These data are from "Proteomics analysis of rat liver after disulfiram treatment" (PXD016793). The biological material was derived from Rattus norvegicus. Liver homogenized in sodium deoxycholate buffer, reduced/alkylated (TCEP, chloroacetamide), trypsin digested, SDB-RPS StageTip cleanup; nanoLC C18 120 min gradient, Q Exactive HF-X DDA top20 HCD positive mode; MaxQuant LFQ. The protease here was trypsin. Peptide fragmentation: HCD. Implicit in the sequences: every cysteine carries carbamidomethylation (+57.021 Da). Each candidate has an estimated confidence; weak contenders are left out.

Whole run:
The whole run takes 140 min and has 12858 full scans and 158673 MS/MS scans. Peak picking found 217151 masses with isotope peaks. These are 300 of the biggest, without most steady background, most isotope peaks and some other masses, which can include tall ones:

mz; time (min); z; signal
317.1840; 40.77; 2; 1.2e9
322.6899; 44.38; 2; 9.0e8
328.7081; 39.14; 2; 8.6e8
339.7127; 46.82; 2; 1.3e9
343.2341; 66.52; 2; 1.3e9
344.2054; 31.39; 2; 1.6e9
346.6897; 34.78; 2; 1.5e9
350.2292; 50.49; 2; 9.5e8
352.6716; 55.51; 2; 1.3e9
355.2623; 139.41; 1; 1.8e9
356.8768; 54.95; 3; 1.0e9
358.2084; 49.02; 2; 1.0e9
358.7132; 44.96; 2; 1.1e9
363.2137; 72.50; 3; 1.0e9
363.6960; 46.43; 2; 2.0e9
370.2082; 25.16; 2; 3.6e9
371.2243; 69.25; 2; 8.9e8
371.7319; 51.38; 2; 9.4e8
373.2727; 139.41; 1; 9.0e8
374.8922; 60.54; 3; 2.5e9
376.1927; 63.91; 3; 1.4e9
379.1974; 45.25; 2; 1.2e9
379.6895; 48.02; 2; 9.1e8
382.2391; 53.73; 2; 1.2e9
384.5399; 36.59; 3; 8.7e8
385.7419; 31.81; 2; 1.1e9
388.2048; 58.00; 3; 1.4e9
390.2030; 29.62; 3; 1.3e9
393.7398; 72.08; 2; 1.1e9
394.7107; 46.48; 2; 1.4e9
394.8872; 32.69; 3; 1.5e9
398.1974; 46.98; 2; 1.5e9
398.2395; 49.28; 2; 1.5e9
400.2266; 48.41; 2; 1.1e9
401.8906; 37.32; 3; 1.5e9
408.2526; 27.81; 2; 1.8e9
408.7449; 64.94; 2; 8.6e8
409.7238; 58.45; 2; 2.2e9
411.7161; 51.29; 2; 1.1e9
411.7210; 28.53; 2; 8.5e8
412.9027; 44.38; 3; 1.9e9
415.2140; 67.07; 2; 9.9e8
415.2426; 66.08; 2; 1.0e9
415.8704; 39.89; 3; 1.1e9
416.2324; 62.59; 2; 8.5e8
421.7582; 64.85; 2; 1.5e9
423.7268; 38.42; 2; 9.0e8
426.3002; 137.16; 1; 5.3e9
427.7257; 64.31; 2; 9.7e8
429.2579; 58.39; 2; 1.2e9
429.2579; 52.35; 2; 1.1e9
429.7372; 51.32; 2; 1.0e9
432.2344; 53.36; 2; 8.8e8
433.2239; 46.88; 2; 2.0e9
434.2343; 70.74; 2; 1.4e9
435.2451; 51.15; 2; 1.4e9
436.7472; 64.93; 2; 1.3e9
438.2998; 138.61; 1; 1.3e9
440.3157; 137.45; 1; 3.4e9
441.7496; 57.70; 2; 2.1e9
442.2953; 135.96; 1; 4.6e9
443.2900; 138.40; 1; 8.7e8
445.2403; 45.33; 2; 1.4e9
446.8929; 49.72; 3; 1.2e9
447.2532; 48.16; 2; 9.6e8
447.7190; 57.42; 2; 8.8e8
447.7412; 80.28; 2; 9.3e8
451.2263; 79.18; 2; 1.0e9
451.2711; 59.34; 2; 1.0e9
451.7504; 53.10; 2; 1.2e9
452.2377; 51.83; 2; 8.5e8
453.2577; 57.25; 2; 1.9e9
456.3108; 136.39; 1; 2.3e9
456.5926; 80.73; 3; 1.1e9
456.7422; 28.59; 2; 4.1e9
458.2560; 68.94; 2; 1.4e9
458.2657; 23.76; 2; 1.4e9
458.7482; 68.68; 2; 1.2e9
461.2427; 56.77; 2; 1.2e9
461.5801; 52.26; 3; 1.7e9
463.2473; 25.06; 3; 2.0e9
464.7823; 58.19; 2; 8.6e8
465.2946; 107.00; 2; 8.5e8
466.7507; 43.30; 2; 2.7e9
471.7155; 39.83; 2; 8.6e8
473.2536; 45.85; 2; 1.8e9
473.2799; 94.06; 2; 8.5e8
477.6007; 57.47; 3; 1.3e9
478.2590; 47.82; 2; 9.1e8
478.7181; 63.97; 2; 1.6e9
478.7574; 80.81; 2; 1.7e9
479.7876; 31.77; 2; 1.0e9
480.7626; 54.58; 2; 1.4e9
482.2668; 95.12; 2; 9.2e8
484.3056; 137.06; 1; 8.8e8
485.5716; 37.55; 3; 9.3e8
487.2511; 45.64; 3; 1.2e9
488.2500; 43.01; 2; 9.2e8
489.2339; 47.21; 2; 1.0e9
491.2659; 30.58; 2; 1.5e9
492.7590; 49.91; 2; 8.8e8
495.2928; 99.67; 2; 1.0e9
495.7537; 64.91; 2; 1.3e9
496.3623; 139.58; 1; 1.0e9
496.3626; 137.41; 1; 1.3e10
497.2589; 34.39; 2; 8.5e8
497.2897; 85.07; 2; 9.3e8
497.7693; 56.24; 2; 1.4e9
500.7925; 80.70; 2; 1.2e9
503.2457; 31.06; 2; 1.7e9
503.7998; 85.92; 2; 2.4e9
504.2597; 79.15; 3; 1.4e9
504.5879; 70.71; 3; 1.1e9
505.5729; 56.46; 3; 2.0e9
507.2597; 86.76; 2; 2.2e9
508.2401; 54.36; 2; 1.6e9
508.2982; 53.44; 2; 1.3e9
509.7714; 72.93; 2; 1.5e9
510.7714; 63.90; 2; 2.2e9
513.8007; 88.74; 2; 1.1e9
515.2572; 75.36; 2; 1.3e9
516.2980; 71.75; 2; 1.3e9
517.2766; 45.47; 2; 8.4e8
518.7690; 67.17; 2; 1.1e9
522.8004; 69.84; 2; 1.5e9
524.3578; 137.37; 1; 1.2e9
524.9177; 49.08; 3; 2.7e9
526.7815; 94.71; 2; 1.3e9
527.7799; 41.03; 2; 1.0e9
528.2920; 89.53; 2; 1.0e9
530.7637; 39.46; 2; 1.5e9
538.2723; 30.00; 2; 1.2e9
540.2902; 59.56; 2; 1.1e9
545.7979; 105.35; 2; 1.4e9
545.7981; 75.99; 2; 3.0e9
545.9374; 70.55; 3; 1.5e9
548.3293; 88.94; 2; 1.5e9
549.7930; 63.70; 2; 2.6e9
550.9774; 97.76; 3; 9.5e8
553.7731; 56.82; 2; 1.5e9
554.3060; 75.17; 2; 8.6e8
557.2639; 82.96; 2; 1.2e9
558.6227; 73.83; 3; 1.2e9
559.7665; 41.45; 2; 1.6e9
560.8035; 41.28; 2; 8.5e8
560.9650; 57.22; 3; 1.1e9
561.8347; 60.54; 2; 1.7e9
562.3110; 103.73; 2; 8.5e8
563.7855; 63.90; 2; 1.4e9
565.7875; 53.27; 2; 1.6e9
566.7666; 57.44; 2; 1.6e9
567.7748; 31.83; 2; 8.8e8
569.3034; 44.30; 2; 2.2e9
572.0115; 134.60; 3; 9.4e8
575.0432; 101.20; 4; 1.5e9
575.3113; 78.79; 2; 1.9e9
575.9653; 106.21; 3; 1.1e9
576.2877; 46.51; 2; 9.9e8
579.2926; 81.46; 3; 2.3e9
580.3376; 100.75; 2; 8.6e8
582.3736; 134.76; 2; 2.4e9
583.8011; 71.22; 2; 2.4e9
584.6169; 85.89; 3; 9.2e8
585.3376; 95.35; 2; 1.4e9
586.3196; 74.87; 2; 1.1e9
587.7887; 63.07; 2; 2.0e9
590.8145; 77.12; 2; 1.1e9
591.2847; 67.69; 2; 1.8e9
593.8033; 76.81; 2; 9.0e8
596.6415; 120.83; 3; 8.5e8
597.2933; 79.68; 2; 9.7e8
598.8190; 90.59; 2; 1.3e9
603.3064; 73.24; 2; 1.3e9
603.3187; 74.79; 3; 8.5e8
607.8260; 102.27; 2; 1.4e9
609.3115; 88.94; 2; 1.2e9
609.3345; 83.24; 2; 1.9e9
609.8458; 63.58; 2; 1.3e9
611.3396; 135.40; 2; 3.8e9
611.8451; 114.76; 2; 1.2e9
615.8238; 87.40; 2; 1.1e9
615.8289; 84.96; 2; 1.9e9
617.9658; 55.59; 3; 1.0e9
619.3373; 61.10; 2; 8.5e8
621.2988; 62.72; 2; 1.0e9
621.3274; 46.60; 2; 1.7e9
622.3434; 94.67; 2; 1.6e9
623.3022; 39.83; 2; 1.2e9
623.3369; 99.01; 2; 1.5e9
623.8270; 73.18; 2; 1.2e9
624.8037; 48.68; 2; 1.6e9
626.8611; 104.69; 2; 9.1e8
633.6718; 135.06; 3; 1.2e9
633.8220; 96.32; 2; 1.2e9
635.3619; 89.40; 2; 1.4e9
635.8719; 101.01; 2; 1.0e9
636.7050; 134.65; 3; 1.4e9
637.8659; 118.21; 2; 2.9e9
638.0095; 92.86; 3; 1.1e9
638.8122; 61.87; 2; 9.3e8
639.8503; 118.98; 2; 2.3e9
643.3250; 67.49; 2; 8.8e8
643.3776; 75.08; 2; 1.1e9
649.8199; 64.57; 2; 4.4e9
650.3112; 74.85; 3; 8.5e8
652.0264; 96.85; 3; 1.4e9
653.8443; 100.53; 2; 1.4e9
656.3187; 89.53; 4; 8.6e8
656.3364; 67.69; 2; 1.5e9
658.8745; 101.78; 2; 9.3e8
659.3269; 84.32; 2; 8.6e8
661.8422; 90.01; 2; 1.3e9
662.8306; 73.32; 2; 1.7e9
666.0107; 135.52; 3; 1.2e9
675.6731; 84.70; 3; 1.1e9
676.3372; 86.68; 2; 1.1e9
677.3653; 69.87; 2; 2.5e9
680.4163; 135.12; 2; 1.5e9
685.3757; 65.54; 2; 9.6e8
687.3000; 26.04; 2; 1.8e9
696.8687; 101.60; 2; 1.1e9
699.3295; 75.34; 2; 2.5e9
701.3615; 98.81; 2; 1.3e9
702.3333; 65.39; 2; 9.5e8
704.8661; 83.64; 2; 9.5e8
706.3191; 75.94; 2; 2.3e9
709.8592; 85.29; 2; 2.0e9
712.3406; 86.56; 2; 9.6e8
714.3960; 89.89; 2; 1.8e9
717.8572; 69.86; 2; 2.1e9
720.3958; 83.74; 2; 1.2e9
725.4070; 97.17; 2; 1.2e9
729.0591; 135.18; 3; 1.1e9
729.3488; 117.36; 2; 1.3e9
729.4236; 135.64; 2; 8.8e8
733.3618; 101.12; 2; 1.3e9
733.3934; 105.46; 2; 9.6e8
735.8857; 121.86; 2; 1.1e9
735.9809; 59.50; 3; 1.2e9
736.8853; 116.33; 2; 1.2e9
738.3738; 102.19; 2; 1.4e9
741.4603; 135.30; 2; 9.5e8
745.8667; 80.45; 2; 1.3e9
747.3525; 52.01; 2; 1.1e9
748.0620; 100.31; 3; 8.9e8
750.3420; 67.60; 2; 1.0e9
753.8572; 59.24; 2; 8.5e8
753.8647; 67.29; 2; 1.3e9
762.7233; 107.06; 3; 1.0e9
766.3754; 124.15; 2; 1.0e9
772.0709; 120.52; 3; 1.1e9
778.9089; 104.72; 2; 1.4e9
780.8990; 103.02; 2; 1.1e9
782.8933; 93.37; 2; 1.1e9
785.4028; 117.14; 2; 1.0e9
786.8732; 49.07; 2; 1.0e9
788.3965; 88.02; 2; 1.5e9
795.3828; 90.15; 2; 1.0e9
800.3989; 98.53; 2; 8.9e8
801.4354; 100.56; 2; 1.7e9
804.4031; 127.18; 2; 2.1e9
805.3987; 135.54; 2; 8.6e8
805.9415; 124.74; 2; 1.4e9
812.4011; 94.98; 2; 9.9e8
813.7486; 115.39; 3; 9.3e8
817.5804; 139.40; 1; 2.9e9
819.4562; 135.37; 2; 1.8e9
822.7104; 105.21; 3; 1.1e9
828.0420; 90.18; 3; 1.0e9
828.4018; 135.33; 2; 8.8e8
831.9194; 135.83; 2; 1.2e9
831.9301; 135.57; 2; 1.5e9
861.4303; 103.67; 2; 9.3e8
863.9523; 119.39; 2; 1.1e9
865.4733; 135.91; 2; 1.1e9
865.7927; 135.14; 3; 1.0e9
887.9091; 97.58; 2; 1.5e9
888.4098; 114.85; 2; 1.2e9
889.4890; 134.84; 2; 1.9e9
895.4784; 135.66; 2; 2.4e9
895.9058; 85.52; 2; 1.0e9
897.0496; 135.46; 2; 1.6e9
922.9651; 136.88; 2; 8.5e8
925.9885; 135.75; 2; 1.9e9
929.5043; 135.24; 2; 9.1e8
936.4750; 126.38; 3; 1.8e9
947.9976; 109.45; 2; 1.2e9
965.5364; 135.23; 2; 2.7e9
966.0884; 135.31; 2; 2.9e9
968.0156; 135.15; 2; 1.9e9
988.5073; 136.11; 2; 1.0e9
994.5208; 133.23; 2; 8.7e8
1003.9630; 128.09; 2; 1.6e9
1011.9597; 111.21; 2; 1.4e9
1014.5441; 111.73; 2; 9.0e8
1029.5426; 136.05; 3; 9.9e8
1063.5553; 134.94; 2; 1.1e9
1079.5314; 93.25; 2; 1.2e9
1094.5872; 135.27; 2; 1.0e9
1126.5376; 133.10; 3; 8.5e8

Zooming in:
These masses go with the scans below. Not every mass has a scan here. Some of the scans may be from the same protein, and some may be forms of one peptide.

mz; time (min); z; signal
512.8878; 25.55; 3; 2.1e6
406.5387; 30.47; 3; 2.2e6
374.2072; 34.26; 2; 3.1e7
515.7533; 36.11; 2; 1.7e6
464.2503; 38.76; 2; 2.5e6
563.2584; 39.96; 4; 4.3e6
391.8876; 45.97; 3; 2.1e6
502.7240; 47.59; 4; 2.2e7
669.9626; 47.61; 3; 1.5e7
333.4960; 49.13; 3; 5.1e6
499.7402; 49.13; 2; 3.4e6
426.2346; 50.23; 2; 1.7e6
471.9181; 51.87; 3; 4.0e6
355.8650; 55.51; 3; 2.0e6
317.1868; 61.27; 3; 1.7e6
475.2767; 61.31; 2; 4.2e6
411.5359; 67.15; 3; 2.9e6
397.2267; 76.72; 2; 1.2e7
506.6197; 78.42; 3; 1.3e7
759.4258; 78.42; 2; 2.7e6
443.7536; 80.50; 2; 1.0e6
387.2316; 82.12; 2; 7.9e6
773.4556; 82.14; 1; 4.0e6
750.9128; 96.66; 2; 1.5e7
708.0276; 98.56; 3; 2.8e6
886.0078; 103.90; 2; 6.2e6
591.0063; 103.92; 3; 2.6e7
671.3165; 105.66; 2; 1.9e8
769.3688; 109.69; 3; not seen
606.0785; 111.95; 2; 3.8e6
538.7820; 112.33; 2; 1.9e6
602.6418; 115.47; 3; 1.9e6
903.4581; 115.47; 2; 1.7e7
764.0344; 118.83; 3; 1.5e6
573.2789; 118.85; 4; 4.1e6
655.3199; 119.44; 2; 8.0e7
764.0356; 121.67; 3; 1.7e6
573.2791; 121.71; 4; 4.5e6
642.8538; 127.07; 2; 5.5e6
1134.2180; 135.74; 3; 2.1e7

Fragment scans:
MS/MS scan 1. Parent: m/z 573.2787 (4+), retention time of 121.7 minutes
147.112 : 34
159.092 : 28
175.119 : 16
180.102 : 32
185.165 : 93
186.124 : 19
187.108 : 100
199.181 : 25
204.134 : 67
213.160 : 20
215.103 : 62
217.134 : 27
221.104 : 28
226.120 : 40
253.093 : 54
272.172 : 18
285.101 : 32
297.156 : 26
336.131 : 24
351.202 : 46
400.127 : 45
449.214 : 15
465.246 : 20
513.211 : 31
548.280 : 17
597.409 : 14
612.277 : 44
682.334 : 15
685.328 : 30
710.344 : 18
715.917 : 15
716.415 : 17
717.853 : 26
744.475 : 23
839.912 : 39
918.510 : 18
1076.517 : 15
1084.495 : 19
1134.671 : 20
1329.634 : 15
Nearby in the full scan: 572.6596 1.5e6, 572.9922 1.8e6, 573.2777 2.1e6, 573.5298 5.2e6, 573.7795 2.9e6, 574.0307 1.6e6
Best match: VIM[Oxidation]HDPFAMRPFFGYNFGK 0.99
Ion assignments: y_1 = 147.112 | a_2 = 185.165 | y_2-H2O = 186.124 | y_2-NH3 = 187.108 | y_2 = 204.134 | b_2 = 213.160 | internal-HD = 253.093 | internal-M[Oxidation]H = 285.101 | y_3 = 351.202 | internal-M[Oxidation]HD = 400.127 | y_4 = 465.246 | internal-IM[Oxidation]HD = 513.211 | b_5-CH4SO = 548.280 | b_5 = 612.277 | y_11++ = 682.334 | y_6 = 685.328 | y_12++ = 717.853 | y_14++ = 839.912 | y_9 = 1076.517

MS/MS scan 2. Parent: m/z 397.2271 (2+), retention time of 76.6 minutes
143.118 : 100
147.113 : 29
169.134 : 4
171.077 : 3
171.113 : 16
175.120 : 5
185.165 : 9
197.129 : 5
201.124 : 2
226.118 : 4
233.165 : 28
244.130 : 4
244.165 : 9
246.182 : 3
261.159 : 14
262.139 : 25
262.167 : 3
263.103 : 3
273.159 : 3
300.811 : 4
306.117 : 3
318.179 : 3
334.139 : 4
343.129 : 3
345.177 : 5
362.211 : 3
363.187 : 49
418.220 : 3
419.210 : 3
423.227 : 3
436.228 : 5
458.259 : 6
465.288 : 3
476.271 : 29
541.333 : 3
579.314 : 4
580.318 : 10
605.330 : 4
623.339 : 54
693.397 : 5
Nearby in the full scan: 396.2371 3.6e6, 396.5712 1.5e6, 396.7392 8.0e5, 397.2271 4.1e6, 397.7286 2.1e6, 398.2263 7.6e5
Best match: GLFLTDK 0.99
Ion assignments: a_2 = 143.118 | y_1 = 147.113 | b_2 = 171.113 | internal-LF-CO = 233.165 | y_2-H2O = 244.130 | internal-LF = 261.159 | y_2 = 262.139 | b_3 = 318.179 | y_3-H2O = 345.177 | y_3 = 363.187 | y_4-H2O = 458.259 | y_4 = 476.271 | y_5-H2O = 605.330 | y_5 = 623.339

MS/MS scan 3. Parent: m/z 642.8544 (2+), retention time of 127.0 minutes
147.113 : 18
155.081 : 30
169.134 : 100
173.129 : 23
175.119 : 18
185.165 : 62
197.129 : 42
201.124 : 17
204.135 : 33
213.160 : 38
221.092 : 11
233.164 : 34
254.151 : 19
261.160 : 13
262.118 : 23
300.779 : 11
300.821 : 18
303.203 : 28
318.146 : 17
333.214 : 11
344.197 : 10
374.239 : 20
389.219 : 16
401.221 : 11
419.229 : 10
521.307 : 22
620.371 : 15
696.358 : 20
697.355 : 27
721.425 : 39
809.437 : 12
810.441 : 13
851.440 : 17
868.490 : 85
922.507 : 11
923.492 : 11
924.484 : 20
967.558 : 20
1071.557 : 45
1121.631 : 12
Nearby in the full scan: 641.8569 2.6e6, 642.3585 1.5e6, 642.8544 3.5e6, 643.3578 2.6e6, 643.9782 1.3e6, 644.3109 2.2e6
Best match: YGPVFTVFAVGK 0.99
Ion assignments: y_1 = 147.113 | y_2 = 204.135 | b_2 = 221.092 | internal-GPV = 254.151 | y_3 = 303.203 | b_3 = 318.146 | internal-PVF = 344.197 | y_4 = 374.239 | internal-GPVF = 401.221 | internal-TVFA = 419.229 | y_5 = 521.307 | y_6 = 620.371 | y_7 = 721.425 | y_8 = 868.490 | y_9 = 967.558 | y_11 = 1121.631

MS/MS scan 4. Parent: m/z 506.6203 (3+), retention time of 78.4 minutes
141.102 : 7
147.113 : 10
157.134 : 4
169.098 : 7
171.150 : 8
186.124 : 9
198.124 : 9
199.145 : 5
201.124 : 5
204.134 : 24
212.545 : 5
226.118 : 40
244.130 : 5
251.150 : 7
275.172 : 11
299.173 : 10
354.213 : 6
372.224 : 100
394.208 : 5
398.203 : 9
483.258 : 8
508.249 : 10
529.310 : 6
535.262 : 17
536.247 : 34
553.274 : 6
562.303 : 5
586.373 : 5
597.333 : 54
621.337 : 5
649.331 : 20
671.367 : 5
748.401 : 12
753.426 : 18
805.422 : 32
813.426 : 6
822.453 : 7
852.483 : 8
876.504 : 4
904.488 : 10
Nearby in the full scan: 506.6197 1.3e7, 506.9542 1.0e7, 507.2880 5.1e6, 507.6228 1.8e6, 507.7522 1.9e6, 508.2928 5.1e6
Best match: QSSLHLVGVPQPAGK 0.99
Ion assignments: internal-PA-CO = 141.102 | y_1 = 147.113 | internal-PA = 169.098 | y_2-H2O = 186.124 | internal-PQ-CO = 198.124 | internal-SL = 201.124 | y_2 = 204.134 | internal-PQ = 226.118 | internal-LH = 251.150 | y_3 = 275.172 | y_6++ = 299.173 | y_4-H2O = 354.213 | y_4 = 372.224 | internal-PQPA = 394.208 | b_4-H2O = 398.203 | y_5-NH3 = 483.258 | b_5-H2O = 535.262 | b_5-NH3 = 536.247 | b_5 = 553.274 | y_6 = 597.333 | b_6-NH3 = 649.331 | b_7-NH3 = 748.401 | y_8 = 753.426 | b_8-NH3 = 805.422 | b_8 = 822.453 | y_9 = 852.483 | b_9-NH3 = 904.488

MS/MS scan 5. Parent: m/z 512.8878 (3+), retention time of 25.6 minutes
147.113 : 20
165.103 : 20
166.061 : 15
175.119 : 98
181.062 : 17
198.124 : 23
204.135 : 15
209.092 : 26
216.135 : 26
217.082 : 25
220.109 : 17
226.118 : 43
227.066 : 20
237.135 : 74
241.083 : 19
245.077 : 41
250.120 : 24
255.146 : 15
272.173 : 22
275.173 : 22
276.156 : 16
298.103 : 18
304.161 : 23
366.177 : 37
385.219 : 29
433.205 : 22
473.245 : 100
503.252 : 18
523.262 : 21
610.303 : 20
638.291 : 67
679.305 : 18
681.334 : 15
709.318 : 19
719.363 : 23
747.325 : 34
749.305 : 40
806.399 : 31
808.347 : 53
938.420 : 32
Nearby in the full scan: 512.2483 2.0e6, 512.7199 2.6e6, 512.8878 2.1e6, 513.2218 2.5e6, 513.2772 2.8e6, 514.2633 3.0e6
Best match: PQDEEPCAHPNSR 0.99
Ion assignments: y_1 = 175.119 | a_2 = 198.124 | b_2-NH3 = 209.092 | b_2 = 226.118 | y_4 = 473.245 | y_5 = 610.303 | y_6 = 681.334 | y_8 = 938.420

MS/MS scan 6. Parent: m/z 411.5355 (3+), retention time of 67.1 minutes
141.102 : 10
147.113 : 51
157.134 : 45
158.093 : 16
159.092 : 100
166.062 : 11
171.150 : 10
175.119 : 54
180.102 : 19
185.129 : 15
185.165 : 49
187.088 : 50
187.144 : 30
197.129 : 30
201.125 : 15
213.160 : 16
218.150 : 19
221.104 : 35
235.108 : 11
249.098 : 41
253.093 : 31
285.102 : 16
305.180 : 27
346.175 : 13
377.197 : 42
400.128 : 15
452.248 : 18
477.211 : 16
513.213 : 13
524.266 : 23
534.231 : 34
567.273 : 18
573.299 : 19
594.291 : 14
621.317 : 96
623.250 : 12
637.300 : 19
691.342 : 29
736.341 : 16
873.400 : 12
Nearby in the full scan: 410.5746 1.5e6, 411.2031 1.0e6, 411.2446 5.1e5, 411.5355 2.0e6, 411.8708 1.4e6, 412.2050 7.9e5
Best match: VIM[Oxidation]HDPFAMR 0.99
Ion assignments: y_1-NH3 = 158.093 | y_1 = 175.119 | a_2 = 185.165 | b_2 = 213.160 | y_3 = 377.197 | internal-M[Oxidation]HD = 400.128 | internal-IM[Oxidation]HD = 513.213 | y_4 = 524.266 | y_9++ = 567.273 | y_5 = 621.317 | y_6 = 736.341 | y_7 = 873.400

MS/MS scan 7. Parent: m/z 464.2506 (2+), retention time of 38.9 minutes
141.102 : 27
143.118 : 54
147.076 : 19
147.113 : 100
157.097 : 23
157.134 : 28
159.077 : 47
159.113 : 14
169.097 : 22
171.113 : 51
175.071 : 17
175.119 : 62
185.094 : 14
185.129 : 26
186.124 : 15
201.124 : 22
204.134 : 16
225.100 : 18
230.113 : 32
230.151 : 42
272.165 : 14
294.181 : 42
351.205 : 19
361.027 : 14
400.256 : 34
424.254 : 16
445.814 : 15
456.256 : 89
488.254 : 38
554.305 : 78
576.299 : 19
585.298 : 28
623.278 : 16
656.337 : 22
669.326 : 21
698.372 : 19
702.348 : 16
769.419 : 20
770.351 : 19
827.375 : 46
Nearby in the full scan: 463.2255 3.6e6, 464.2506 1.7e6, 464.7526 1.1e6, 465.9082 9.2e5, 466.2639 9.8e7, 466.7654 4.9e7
Best match: SAALEPSPR 0.99
Ion assignments: b_2 = 159.077 | y_1 = 175.119 | b_3 = 230.113 | y_4 = 456.256 | y_5 = 585.298 | y_7 = 769.419

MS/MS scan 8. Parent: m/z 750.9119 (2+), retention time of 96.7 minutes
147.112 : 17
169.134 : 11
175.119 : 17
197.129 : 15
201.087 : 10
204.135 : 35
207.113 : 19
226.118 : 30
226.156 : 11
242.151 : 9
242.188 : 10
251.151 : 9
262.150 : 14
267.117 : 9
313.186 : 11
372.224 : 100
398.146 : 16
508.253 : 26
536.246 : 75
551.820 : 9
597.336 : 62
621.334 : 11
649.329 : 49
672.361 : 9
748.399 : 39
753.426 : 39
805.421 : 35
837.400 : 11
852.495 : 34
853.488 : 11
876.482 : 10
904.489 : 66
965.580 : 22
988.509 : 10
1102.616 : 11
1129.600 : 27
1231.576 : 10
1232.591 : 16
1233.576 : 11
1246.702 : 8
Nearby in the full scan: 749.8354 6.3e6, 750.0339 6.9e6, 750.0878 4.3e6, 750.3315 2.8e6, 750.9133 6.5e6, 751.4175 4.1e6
Relative to scan 4, the neutral mass is about 17.03 Da lighter. The peaks in common include that scan's y_1, y_2, y_4, y_6, y_8 and y_9. Shifted by that mass: scan 4's b_5 to 536.246, b_8 to 805.421.
Best match: [Gln->pyro-Glu]-QSSLHLVGVPQPAGK 0.99
Ion assignments: y_1 = 147.112 | internal-VP-CO = 169.134 | internal-VP = 197.129 | y_2 = 204.135 | internal-PQ = 226.118 | internal-LH = 251.151 | y_4 = 372.224 | a_5 = 508.253 | b_5 = 536.246 | y_11++ = 551.820 | y_6 = 597.336 | a_6 = 621.334 | b_6 = 649.329 | b_7 = 748.399 | y_8 = 753.426 | b_8 = 805.421 | y_9 = 852.495 | b_9 = 904.489 | y_10 = 965.580 | b_11 = 1129.600

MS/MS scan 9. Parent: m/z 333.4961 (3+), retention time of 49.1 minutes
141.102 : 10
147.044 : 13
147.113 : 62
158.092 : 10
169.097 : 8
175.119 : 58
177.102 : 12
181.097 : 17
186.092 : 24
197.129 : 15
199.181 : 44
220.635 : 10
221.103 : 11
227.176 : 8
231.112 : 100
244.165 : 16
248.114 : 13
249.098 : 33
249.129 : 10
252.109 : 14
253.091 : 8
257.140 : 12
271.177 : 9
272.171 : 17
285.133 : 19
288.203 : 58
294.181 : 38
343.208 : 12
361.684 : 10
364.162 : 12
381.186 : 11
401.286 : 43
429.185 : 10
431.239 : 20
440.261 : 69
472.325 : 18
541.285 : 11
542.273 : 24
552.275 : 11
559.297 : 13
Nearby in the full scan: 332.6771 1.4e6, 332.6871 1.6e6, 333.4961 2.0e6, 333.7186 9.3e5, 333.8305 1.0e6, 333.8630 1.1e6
Best match: EFYQHFK 0.99
Ion assignments: y_1 = 147.113 | y_2 = 294.181 | y_5++ = 361.684 | y_3 = 431.239 | y_4-H2O = 541.285 | y_4-NH3 = 542.273 | y_4 = 559.297

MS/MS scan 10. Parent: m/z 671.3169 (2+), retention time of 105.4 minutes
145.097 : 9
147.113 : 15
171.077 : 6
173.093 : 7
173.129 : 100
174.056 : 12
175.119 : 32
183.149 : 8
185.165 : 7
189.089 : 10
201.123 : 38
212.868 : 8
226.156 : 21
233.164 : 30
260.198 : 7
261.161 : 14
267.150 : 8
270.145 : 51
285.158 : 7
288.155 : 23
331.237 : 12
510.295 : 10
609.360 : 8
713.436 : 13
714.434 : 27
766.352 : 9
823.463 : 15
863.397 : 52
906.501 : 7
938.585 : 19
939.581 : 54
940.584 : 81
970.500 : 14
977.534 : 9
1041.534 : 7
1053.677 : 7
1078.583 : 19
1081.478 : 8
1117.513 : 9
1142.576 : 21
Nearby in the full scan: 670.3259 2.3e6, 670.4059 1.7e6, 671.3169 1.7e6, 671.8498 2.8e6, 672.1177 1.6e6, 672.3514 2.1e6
Best match: FLW[Dioxidation]PGFGENSR 0.40; or other 0.60
Ion assignments: y_1 = 175.119 | a_2 = 233.164 | b_2 = 261.161 | y_7 = 766.352 | y_8 = 863.397 | y_9 = 1081.478

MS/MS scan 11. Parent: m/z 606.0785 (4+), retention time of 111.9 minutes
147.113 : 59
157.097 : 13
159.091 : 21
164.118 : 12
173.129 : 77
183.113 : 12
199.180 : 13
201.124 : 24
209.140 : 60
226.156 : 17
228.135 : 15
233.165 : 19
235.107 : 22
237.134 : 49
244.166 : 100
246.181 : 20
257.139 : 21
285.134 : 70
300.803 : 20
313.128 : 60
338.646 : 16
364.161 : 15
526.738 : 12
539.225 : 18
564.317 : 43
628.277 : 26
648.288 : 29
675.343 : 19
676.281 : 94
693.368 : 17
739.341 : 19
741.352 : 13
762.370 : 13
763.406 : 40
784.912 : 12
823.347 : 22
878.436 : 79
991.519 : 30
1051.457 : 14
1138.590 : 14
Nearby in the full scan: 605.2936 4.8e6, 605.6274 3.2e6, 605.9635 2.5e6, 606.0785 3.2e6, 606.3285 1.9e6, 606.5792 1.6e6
Best match: HVDFELAVQRPLYHTAWIPK picked at isotope +1 0.85; or other 0.15
Ion assignments: y_1 = 147.113 | W immonium = 159.091 | a_2 = 209.140 | y_2-H2O = 226.156 | b_2 = 237.134 | y_2 = 244.166 | b_5 = 628.277 | b_6 = 741.352 | b_13++ = 784.912

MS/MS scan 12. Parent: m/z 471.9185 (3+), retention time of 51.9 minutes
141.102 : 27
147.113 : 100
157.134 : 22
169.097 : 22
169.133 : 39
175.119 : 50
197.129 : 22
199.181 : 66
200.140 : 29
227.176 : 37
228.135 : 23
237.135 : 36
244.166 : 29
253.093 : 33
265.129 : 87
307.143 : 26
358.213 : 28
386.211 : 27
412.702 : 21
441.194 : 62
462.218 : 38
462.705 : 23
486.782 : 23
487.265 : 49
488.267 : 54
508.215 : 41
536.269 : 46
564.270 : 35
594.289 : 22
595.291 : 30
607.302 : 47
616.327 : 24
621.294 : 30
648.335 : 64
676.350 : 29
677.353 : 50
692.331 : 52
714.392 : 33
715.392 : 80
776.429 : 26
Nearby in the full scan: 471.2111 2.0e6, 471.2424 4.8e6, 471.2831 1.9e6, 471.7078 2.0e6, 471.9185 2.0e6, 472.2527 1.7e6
Best match: HDPSAIAIAGSSSAK picked at isotope +2 0.90
Ion assignments: y_1 = 147.113 | y_2-H2O = 200.140 | b_2 = 253.093 | y_5-NH3 = 462.218 | b_5 = 508.215 | y_6 = 536.269 | y_7 = 607.302 | b_6 = 621.294 | b_7 = 692.331

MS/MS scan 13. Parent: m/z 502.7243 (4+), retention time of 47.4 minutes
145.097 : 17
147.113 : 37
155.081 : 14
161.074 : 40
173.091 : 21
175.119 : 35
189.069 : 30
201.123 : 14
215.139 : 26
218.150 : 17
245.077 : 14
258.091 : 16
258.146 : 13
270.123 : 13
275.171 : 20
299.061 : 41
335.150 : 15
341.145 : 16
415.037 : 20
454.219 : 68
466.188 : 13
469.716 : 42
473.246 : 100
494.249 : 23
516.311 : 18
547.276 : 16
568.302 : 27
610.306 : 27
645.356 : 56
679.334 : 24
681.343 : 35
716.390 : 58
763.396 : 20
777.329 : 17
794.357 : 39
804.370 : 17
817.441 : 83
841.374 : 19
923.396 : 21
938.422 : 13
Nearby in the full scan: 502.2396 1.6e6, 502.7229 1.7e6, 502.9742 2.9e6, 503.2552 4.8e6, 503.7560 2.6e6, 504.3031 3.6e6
Against scan 5, this peptide measures about 471.23 Da heavier. Recurring here: that scan's y_1, y_4, y_5, y_6 and y_8.
Best match: EWRPQDEEPCAHPNSR 0.90
Ion assignments: y_1 = 175.119 | internal-PQD = 341.145 | b_3-H2O = 454.219 | internal-PCAH = 466.188 | y_8++ = 469.716 | y_4 = 473.246 | internal-WRPQ = 568.302 | y_5 = 610.306 | b_5-H2O = 679.334 | y_6 = 681.343 | b_6-H2O = 794.357 | y_7 = 841.374 | b_7-H2O = 923.396 | y_8 = 938.422

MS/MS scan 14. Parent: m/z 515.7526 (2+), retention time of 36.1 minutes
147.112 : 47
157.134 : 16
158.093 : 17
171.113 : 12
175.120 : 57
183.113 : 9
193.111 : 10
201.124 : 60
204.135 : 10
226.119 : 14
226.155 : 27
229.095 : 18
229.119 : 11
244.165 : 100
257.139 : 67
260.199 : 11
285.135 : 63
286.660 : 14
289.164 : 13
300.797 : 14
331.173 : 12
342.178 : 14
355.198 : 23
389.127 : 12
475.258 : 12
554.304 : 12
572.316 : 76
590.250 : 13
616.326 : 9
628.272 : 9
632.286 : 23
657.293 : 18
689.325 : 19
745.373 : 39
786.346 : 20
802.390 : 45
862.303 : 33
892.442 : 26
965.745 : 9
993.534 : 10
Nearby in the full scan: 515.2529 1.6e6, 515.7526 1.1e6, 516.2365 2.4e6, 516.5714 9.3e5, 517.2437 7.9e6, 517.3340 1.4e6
Best match: HFISGDEPK picked at isotope +1 0.85; or NNLVDADNR 0.10
Ion assignments for the first candidate: y_1 = 147.112 | internal-IS-H2O = 183.113 | internal-IS = 201.124 | y_2-H2O = 226.155 | y_2 = 244.165 | a_2 = 257.139 | b_2 = 285.135 | y_3-H2O = 355.198 | internal-SGDE = 389.127 | y_6 = 632.286 | b_6 = 657.293 | y_7 = 745.373 | b_7 = 786.346 | y_8 = 892.442

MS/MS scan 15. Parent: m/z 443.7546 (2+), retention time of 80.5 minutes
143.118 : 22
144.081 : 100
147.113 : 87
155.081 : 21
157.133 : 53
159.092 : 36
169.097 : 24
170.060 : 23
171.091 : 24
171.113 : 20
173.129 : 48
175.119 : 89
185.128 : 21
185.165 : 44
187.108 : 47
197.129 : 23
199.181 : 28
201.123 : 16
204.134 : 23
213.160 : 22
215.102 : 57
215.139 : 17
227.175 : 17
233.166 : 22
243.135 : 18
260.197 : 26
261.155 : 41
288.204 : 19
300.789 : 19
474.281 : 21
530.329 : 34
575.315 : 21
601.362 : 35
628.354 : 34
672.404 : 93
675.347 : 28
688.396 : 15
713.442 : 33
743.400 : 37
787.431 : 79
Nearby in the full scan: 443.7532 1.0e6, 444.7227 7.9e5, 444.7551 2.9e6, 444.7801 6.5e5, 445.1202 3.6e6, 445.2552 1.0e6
Best match: VDAAELLR 0.99
Ion assignments: y_1 = 175.119 | a_2 = 187.108 | b_2 = 215.102 | y_2 = 288.204 | y_4 = 530.329 | y_5 = 601.362 | y_6 = 672.404 | y_7 = 787.431

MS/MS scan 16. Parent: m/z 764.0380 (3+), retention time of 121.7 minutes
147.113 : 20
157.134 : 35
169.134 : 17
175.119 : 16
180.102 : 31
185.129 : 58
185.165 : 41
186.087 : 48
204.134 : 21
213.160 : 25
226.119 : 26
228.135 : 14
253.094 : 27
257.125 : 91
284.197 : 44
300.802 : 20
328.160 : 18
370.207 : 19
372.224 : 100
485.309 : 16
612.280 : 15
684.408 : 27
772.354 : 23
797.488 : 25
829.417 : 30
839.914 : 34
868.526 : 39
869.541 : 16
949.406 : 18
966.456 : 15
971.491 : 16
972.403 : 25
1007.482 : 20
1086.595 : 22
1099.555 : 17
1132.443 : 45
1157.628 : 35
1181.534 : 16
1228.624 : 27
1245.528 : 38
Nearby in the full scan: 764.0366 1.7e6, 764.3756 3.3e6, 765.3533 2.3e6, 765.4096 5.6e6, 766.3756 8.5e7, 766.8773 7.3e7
Same neutral mass as scan 1, in a different charge state and at about the same time. The peaks in common include that scan's b_2, b_5, y_1, y_2 and y_14++.
Best match: VIM[Oxidation]HDPFAMRPFFGYNFGK 0.60; or other 0.40
Ion assignments: y_1 = 147.113 | a_2 = 185.165 | y_2 = 204.134 | b_2 = 213.160 | b_5 = 612.280 | y_14++ = 839.914

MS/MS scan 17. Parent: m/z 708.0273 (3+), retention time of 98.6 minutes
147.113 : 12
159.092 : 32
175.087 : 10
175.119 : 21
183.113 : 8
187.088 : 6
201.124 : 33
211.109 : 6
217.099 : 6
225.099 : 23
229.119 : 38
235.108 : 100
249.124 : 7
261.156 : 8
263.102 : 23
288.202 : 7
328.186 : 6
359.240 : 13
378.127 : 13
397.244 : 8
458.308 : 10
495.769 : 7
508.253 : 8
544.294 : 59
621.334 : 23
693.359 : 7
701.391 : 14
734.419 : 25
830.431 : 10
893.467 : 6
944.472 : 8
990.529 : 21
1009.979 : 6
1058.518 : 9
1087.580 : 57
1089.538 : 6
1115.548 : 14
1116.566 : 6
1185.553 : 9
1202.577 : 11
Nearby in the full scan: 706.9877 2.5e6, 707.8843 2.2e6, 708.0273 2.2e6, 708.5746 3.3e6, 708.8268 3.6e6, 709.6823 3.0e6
Best match: SHPSVIIWSGNNENEVALR 0.99
Ion assignments: W immonium = 159.092 | y_1 = 175.119 | b_2 = 225.099 | y_2 = 288.202 | y_3 = 359.240 | internal-PSVI = 397.244 | y_4 = 458.308 | b_5 = 508.253 | b_6 = 621.334 | y_6 = 701.391 | b_7 = 734.419 | y_7 = 830.431 | y_8 = 944.472 | y_9 = 1058.518 | y_10 = 1115.548 | y_11-NH3 = 1185.553 | y_11 = 1202.577
Probable second peptide in the scan: EVVPPSIIMSSQK (2+), giving y_1 = 147.113 | b_2 = 229.119 | b_3 = 328.186 | y_6 = 693.359 | y_9 = 990.529 | y_10 = 1087.580

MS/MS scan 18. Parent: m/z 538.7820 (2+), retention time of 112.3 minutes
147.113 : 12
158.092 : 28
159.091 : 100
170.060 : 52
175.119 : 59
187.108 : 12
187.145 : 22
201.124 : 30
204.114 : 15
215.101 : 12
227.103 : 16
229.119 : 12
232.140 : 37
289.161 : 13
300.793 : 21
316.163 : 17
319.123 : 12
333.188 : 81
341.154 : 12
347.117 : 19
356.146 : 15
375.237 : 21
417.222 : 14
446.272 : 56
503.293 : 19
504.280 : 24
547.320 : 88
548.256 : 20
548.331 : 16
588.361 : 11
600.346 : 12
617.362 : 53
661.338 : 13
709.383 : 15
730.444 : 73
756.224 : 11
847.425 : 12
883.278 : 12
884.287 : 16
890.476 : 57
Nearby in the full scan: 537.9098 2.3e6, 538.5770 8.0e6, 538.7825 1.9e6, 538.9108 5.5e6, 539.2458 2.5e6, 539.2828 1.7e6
Best match: WCILESIR 0.99
Ion assignments: y_1-NH3 = 158.092 | W immonium = 159.091 | y_1 = 175.119 | internal-SI = 201.124 | a_2 = 319.123 | b_2 = 347.117 | y_3 = 375.237 | y_4 = 504.280 | y_5 = 617.362 | y_6 = 730.444 | y_7 = 890.476

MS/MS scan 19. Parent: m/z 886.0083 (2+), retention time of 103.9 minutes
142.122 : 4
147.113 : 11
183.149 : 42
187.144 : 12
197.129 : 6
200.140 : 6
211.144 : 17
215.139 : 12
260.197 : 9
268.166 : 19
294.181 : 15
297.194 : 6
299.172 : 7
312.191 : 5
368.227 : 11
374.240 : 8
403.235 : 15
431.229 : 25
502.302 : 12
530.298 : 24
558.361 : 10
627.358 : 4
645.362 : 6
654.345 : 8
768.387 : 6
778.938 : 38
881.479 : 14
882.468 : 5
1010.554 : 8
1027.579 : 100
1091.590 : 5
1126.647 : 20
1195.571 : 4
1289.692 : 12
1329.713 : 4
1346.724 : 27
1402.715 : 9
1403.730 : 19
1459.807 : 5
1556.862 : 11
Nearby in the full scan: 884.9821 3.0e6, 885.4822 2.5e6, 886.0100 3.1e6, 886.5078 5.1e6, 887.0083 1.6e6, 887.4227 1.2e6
Best match: LTPIGYVPKEDALNLK 0.99
Ion assignments: y_1 = 147.113 | internal-PI-CO = 183.149 | a_2 = 187.144 | b_2-H2O = 197.129 | internal-PI = 211.144 | b_2 = 215.139 | y_2 = 260.197 | internal-PIG = 268.166 | b_3-H2O = 294.181 | internal-ALN = 299.172 | b_3 = 312.191 | y_3 = 374.240 | internal-PIGY = 431.229 | internal-PIGYV = 530.298 | y_5 = 558.361 | b_6 = 645.362 | internal-PKEDAL = 654.345 | y_14++ = 778.938 | y_9-NH3 = 1010.554 | y_9 = 1027.579 | y_10 = 1126.647 | y_12-NH3 = 1329.713 | y_12 = 1346.724 | y_13 = 1459.807 | y_14 = 1556.862

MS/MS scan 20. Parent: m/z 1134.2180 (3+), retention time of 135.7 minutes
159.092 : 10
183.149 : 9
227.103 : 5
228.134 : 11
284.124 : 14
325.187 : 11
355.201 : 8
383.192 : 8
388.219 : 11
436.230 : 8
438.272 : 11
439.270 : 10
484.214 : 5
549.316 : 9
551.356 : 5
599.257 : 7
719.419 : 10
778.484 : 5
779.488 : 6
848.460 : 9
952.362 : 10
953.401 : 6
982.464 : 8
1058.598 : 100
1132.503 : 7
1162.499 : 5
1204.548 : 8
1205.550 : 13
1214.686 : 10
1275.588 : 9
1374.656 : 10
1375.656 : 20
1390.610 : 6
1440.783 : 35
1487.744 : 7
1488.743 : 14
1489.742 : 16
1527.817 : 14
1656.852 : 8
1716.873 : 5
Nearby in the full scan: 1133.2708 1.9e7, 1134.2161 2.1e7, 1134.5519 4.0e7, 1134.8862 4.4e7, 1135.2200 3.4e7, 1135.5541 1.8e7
Best match: FCTPASQCPIIDPAWESPEGVPIEGIIFGGR 0.90
Ion assignments: W immonium = 159.092 | internal-PE = 227.103 | internal-DPA = 284.124 | internal-PEGV = 383.192 | y_4 = 436.230 | y_5 = 549.316 | y_7 = 719.419 | y_8 = 848.460 | b_8 = 952.362 | y_10 = 1058.598 | b_10 = 1162.499 | y_12 = 1214.686 | b_11 = 1275.588 | b_12 = 1390.610 | y_14 = 1440.783 | y_28-H2O++ = 1487.744 | y_15 = 1527.817 | y_16 = 1656.852

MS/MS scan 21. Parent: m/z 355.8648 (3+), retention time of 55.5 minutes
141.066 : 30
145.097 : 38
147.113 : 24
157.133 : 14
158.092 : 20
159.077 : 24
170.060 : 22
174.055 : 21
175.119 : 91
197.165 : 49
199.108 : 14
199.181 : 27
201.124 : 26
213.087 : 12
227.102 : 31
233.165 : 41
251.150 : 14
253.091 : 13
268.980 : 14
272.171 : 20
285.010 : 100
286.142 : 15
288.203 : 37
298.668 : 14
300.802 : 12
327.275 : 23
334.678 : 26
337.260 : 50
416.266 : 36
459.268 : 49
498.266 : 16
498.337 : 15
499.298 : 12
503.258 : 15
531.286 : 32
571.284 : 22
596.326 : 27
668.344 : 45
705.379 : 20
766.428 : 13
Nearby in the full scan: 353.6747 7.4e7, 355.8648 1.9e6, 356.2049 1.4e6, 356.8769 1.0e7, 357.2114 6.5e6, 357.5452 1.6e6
Best match: ADLGLHGNLR 0.99
Ion assignments: y_1-NH3 = 158.092 | a_2 = 159.077 | y_1 = 175.119 | internal-DLG = 286.142 | y_2 = 288.203 | y_5++ = 298.668 | y_4 = 459.268 | y_5 = 596.326 | y_7 = 766.428

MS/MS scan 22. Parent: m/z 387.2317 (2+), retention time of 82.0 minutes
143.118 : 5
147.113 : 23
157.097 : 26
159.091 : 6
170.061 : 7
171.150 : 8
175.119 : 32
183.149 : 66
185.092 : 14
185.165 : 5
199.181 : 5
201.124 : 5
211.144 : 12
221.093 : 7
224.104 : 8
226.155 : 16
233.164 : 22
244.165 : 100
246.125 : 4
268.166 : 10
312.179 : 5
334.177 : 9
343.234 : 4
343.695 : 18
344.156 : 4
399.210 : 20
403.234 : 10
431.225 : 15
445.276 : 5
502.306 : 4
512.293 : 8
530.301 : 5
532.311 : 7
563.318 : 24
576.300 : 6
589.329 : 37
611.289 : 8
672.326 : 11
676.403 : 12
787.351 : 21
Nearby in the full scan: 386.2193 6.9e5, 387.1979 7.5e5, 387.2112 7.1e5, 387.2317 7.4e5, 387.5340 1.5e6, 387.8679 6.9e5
Best match: PIGYVPK 0.99
Ion assignments: y_1 = 147.113 | a_2 = 183.149 | b_2 = 211.144 | internal-GY = 221.093 | y_2-H2O = 226.155 | y_2 = 244.165 | b_3 = 268.166 | internal-IGY = 334.177 | y_3 = 343.234 | a_4 = 403.234 | b_4 = 431.225 | b_5 = 530.301 | y_5 = 563.318 | y_6 = 676.403

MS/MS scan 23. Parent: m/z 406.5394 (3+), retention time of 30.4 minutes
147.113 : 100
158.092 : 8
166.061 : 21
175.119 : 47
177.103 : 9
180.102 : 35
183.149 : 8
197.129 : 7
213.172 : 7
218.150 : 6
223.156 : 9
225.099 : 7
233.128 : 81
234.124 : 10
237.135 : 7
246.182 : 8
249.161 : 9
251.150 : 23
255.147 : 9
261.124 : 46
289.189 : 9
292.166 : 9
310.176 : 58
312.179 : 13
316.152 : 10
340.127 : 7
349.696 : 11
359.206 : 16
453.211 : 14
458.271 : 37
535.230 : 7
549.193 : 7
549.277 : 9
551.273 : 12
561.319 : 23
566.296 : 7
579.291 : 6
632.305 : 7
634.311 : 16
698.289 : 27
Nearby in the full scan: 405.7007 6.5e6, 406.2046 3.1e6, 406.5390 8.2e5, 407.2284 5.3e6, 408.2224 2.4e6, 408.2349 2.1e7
Best match: GHHGCPLVSPR picked at isotope +1 0.55; or other 0.45
Ion assignments: y_1-NH3 = 158.092 | y_1 = 175.119 | y_3++ = 180.102 | y_2-NH3 = 255.147 | y_3 = 359.206 | y_4 = 458.271 | b_5 = 549.193

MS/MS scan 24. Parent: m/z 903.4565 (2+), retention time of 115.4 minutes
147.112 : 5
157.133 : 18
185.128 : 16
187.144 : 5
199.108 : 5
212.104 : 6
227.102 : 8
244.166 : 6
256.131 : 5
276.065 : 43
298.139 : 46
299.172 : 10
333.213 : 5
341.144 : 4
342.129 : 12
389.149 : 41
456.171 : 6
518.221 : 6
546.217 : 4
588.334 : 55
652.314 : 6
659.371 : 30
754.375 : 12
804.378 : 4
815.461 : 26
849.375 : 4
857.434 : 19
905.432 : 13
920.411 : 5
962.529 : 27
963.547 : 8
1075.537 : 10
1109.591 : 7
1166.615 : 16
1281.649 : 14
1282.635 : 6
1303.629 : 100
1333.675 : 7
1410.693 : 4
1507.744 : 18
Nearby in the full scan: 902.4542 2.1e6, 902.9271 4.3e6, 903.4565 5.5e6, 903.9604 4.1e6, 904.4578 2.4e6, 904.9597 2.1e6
Best match: AINPEN[Deamidated]GFFGVAPGTSVK 0.99
Ion assignments: y_1 = 147.112 | a_2 = 157.133 | b_2 = 185.128 | internal-PE-CO = 199.108 | internal-NP = 212.104 | internal-PE = 227.102 | internal-PGT = 256.131 | b_3 = 299.172 | y_3 = 333.213 | internal-NPE = 341.144 | internal-PEN[Deamidated] = 342.129 | internal-NPEN[Deamidated] = 456.171 | internal-PEN[Deamidated]GF = 546.217 | y_6 = 588.334 | y_7 = 659.371 | y_15++ = 754.375 | y_9 = 815.461 | y_10 = 962.529 | y_11 = 1109.591 | y_12 = 1166.615 | y_13 = 1281.649 | y_14 = 1410.693 | y_15 = 1507.744

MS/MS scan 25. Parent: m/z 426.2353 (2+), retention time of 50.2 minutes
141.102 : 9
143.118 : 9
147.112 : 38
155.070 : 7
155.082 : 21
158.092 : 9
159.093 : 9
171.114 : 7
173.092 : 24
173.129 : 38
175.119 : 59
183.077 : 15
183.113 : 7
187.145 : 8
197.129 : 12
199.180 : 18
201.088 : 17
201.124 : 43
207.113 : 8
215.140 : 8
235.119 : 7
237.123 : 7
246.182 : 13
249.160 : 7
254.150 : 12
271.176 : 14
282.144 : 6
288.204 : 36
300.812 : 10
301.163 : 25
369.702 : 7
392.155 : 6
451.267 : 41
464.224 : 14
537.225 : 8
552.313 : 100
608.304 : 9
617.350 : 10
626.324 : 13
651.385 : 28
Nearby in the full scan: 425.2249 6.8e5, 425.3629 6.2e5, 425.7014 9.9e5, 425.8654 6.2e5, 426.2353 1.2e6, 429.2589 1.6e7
Best match: EAVTYIR 0.99
Ion assignments: internal-AV-CO = 143.118 | y_1-NH3 = 158.092 | internal-AV = 171.114 | a_2 = 173.092 | internal-VT-CO = 173.129 | y_1 = 175.119 | b_2-H2O = 183.077 | internal-VT-H2O = 183.113 | b_2 = 201.088 | internal-VT = 201.124 | y_2-NH3 = 271.176 | b_3-H2O = 282.144 | y_2 = 288.204 | y_3 = 451.267 | y_4 = 552.313 | y_5 = 651.385

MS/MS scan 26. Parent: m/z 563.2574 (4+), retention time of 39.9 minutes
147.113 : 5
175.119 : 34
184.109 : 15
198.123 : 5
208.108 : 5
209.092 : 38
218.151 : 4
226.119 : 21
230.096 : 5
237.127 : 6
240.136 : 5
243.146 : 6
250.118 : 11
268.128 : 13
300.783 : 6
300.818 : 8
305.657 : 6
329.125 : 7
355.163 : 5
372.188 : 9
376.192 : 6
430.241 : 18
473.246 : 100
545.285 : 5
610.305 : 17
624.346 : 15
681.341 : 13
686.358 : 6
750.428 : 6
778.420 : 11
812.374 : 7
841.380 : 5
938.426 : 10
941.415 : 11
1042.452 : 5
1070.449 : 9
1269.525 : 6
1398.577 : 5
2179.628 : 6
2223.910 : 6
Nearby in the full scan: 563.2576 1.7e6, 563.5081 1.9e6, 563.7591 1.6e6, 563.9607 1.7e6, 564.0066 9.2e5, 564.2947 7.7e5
Relative to scan 13, the neutral mass is about 242.13 Da heavier. Recurring here: scan 13's y_1, y_4, y_5, y_6, y_7 and y_8.
Best match: NKEWRPQDEEPCAHPNSR 0.99
Ion assignments: y_1 = 175.119 | b_2-NH3 = 226.119 | y_4++ = 237.127 | b_2 = 243.146 | y_5++ = 305.657 | internal-PCA = 329.125 | b_3-NH3 = 355.163 | b_3 = 372.188 | y_3 = 376.192 | y_4 = 473.246 | y_5 = 610.305 | y_6 = 681.341 | y_7 = 841.380 | y_8 = 938.426
Probable second peptide in the scan: RPLEQPGPEQQPSAR (3+), giving y_4 = 430.241 | b_5 = 624.346 | y_6 = 686.358 | b_7 = 778.420

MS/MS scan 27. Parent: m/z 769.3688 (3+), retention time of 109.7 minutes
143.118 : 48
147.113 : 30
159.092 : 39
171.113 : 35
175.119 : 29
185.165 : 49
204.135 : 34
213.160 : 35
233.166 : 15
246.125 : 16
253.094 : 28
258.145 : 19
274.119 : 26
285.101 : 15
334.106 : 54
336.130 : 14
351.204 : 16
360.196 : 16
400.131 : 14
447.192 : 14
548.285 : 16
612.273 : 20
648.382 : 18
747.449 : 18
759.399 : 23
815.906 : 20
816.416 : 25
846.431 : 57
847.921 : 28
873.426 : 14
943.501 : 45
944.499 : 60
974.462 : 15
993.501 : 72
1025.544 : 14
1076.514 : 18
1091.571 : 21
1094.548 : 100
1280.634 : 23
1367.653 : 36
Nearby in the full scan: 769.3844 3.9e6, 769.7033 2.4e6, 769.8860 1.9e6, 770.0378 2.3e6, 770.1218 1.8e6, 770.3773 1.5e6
Compared with scan 1, this peptide measures about 16.00 Da heavier. The peaks in common include that scan's b_2, b_5, y_1, y_2, y_3 and y_9. Moved by the same mass, divided by the ion's charge: that scan's y_14++ to 847.921.
Best match: VIM[Oxidation]HDPFAM[Oxidation]RPFFGYNFGK 0.90
Ion assignments: y_1 = 147.113 | a_2 = 185.165 | y_2 = 204.135 | b_2 = 213.160 | y_3 = 351.204 | b_3 = 360.196 | internal-M[Oxidation]HD = 400.131 | b_5-CH4SO = 548.285 | b_5 = 612.273 | y_14++ = 847.921 | y_9 = 1076.514

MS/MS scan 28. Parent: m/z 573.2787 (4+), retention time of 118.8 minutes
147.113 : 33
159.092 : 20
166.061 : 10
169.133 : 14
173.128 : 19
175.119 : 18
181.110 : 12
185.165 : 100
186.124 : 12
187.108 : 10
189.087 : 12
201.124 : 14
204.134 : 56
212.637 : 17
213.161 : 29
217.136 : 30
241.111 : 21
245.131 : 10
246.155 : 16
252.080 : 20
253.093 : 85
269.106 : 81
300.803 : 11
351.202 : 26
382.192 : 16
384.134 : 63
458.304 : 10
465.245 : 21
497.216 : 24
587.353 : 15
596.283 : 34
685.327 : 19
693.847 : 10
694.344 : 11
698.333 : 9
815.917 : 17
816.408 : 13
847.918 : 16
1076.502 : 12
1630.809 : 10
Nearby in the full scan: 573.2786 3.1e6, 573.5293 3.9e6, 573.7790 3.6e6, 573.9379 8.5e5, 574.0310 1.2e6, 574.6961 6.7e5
The same precursor as scan 1, but 3 min earlier. A modification may sit on another residue here, which would move the fragments between the two sites. The peaks in common include scan 1's b_2, y_1, y_2, y_3, y_4, y_6 and y_9.
Best match: VIMHDPFAM[Oxidation]RPFFGYNFGK 0.90
Ion assignments: y_1 = 147.113 | a_2 = 185.165 | y_2-H2O = 186.124 | y_2-NH3 = 187.108 | y_2 = 204.134 | b_2 = 213.161 | y_3 = 351.202 | internal-IMH = 382.192 | internal-MHD = 384.134 | y_4 = 465.245 | internal-IMHD = 497.216 | b_5 = 596.283 | y_6 = 685.327 | y_14++ = 847.918 | y_9 = 1076.502 | y_14-CH4SO = 1630.809

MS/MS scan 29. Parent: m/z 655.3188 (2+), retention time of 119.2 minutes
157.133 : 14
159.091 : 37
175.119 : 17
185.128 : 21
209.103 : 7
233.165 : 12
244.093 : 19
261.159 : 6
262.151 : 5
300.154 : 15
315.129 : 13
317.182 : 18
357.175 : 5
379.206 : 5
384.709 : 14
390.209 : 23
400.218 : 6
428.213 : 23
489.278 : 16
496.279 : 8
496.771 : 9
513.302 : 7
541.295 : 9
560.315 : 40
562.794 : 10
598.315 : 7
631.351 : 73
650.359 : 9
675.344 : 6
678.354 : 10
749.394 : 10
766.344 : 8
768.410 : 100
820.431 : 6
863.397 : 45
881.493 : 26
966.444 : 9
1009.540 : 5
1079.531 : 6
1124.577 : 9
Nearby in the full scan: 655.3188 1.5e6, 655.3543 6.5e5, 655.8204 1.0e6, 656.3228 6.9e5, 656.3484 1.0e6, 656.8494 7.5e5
Best match: FLWPGFGENSR 0.99
Ion assignments: W immonium = 159.091 | y_1 = 175.119 | a_2 = 233.165 | b_2 = 261.159 | y_2 = 262.151 | y_7 = 766.344 | y_8 = 863.397

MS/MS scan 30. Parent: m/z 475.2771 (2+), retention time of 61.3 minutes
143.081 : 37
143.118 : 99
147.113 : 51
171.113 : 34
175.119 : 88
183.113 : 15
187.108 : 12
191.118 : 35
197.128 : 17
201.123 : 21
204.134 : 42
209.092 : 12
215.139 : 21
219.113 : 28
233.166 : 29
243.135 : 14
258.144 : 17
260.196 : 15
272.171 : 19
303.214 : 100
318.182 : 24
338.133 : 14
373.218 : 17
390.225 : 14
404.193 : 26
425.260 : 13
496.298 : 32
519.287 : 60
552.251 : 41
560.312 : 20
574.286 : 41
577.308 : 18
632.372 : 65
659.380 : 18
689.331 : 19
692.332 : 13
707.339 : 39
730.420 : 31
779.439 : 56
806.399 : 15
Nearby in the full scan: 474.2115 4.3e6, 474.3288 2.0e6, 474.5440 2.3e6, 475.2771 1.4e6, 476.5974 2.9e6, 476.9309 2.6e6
Relative to scan 2, this peptide measures about 156.10 Da heavier. Shared peaks include that scan's b_2 and b_3. Moved by the same mass: that scan's y_1 to 303.214 (y_2 here), y_3 to 519.287 (y_4 here), y_4 to 632.372 (y_5 here), y_5 to 779.439 (y_6 here).
Best match: GLFLTDKR 0.98
Ion assignments: a_2 = 143.118 | b_2 = 171.113 | y_1 = 175.119 | internal-LT-H2O = 197.128 | internal-LT = 215.139 | y_2 = 303.214 | b_3 = 318.182 | y_6++ = 390.225 | y_4 = 519.287 | y_5 = 632.372 | y_6 = 779.439

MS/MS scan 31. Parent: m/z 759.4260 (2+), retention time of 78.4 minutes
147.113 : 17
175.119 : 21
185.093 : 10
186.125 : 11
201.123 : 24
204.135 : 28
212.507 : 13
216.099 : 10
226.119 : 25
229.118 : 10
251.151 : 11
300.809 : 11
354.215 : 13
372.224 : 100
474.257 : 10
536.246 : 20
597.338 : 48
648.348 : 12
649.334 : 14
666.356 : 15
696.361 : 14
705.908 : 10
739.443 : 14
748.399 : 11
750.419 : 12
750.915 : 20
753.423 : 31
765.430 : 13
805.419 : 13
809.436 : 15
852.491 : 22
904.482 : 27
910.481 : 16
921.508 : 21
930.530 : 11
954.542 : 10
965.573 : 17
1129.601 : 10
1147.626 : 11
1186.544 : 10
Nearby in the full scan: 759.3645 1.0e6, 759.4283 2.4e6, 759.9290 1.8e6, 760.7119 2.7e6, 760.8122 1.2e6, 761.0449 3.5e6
The same neutral mass as scan 4, in a different charge state and at about the same time. The peaks in common include that scan's y_1, y_2, y_4, y_6, y_8 and y_9.
Best match: QSSLHLVGVPQPAGK 0.99
Ion assignments: y_1 = 147.113 | y_2-H2O = 186.125 | internal-SL = 201.123 | y_2 = 204.135 | b_2 = 216.099 | internal-PQ = 226.119 | internal-LH = 251.151 | y_4-H2O = 354.215 | y_4 = 372.224 | b_5-NH3 = 536.246 | y_6 = 597.338 | b_6-H2O = 648.348 | b_6-NH3 = 649.334 | b_6 = 666.356 | b_7-NH3 = 748.399 | prec-H2O++ = 750.419 | prec-NH3++ = 750.915 | y_8 = 753.423 | b_7 = 765.430 | b_8-NH3 = 805.419 | y_9 = 852.491 | b_9-NH3 = 904.482 | b_9 = 921.508 | y_10 = 965.573 | b_11-NH3 = 1129.601

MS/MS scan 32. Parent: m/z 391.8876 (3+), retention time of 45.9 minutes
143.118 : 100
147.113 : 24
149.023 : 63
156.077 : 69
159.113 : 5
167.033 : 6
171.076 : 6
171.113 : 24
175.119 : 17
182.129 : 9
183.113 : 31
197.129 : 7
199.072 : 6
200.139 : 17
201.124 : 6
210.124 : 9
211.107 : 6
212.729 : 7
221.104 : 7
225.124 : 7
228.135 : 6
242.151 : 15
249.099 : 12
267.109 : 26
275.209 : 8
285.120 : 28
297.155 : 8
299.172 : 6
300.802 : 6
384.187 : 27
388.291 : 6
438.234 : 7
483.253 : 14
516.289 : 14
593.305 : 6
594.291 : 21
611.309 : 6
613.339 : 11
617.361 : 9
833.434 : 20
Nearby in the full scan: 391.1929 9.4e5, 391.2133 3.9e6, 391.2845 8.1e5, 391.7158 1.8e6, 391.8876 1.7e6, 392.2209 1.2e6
Best match: IQVSENDLKK 0.90
Ion assignments: y_1 = 147.113 | b_2-NH3 = 225.124 | b_2 = 242.151 | y_2 = 275.209 | y_3 = 388.291 | y_5 = 617.361 | y_7 = 833.434

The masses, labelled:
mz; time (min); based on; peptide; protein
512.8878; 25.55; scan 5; PQDEEPCAHPNSR; Pck1
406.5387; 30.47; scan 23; GHHGCPLVSPR picked at isotope +1 (uncertain); Abhd15, if the peptide is right
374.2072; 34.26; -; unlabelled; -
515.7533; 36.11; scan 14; HFISGDEPK picked at isotope +1; -
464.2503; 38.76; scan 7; SAALEPSPR; Abhd15
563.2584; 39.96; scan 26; NKEWRPQDEEPCAHPNSR; Pck1
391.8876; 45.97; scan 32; IQVSENDLKK; Cyp39a1
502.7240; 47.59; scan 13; EWRPQDEEPCAHPNSR; Pck1
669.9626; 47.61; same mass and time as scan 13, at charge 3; EWRPQDEEPCAHPNSR; Pck1
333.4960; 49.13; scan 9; EFYQHFK; Cyp39a1
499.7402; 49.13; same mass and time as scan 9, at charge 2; EFYQHFK; Cyp39a1
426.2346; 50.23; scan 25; EAVTYIR; Abhd15
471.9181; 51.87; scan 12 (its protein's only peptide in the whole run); HDPSAIAIAGSSSAK picked at isotope +2; Nup160 (rests on one peptide)
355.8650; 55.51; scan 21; ADLGLHGNLR; Eif2d
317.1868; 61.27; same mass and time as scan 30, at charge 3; GLFLTDKR; Cyp39a1
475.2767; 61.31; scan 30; GLFLTDKR; Cyp39a1
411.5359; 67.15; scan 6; VIM[Oxidation]HDPFAMR; Pck1
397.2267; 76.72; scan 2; GLFLTDK; Cyp39a1
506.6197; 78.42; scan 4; QSSLHLVGVPQPAGK; Cyp39a1
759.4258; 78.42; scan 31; QSSLHLVGVPQPAGK; Cyp39a1
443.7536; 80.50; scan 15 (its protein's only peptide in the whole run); VDAAELLR; Nup160 (rests on one peptide)
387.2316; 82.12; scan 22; PIGYVPK; Pck1
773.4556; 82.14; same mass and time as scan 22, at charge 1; PIGYVPK; Pck1
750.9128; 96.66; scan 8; [Gln->pyro-Glu]-QSSLHLVGVPQPAGK; Cyp39a1
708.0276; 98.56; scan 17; SHPSVIIWSGNNENEVALR; Manba
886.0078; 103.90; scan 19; LTPIGYVPKEDALNLK; Pck1
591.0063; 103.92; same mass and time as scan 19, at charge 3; LTPIGYVPKEDALNLK; Pck1
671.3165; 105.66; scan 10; FLW[Dioxidation]PGFGENSR (only a guess); Pck1, if the peptide is right
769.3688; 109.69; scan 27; VIM[Oxidation]HDPFAM[Oxidation]RPFFGYNFGK; Pck1
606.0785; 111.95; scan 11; HVDFELAVQRPLYHTAWIPK picked at isotope +1; Cyp39a1
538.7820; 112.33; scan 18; WCILESIR; Cyp39a1
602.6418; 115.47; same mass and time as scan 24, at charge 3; AINPEN[Deamidated]GFFGVAPGTSVK; Pck1
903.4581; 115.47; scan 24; AINPEN[Deamidated]GFFGVAPGTSVK; Pck1
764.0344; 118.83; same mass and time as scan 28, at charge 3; VIMHDPFAM[Oxidation]RPFFGYNFGK; Pck1
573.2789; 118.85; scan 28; VIMHDPFAM[Oxidation]RPFFGYNFGK; Pck1
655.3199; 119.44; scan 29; FLWPGFGENSR; Pck1
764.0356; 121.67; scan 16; VIM[Oxidation]HDPFAMRPFFGYNFGK (uncertain); Pck1, if the peptide is right
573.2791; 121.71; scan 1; VIM[Oxidation]HDPFAMRPFFGYNFGK; Pck1
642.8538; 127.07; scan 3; YGPVFTVFAVGK; Cyp39a1
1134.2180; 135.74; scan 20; FCTPASQCPIIDPAWESPEGVPIEGIIFGGR; Pck1

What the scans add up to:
- Scans 1, 5, 6, 13, 19, 20, 22, 24, 26, 27, 28 and 29: 10 peptides of Phosphoenolpyruvate carboxykinase, cytosolic [GTP] (Pck1, P07379). These scans cover residues 325-342, 388-436, 474-492, 525-535 and 552-567 of its 622 residues. Scans 10 and 16 may belong here too.
- Scans 2, 3, 4, 8, 9, 11, 18, 30, 31 and 32: 8 peptides of Cytochrome P450, family 39, subfamily a, polypeptide 1 (Cyp39a1, D4AE09). These scans cover residues 63-74, 93-112, 181-188, 192-198, 281-290, 296-303 and 412-426 of its 435 residues.
- Scans 7 and 25: 2 peptides of Abhydrolase domain containing 15 (Abhd15, A0ABK0LZK2). These scans cover residues 81-89 and 208-214 of its 485 residues. Scan 23 may belong here too.
- Scans 12 and 15: 2 peptides of Nucleoporin 160 (Nup160, D3ZBL6). These scans cover residues 1169-1183 and 1302-1309 of its 1406 residues.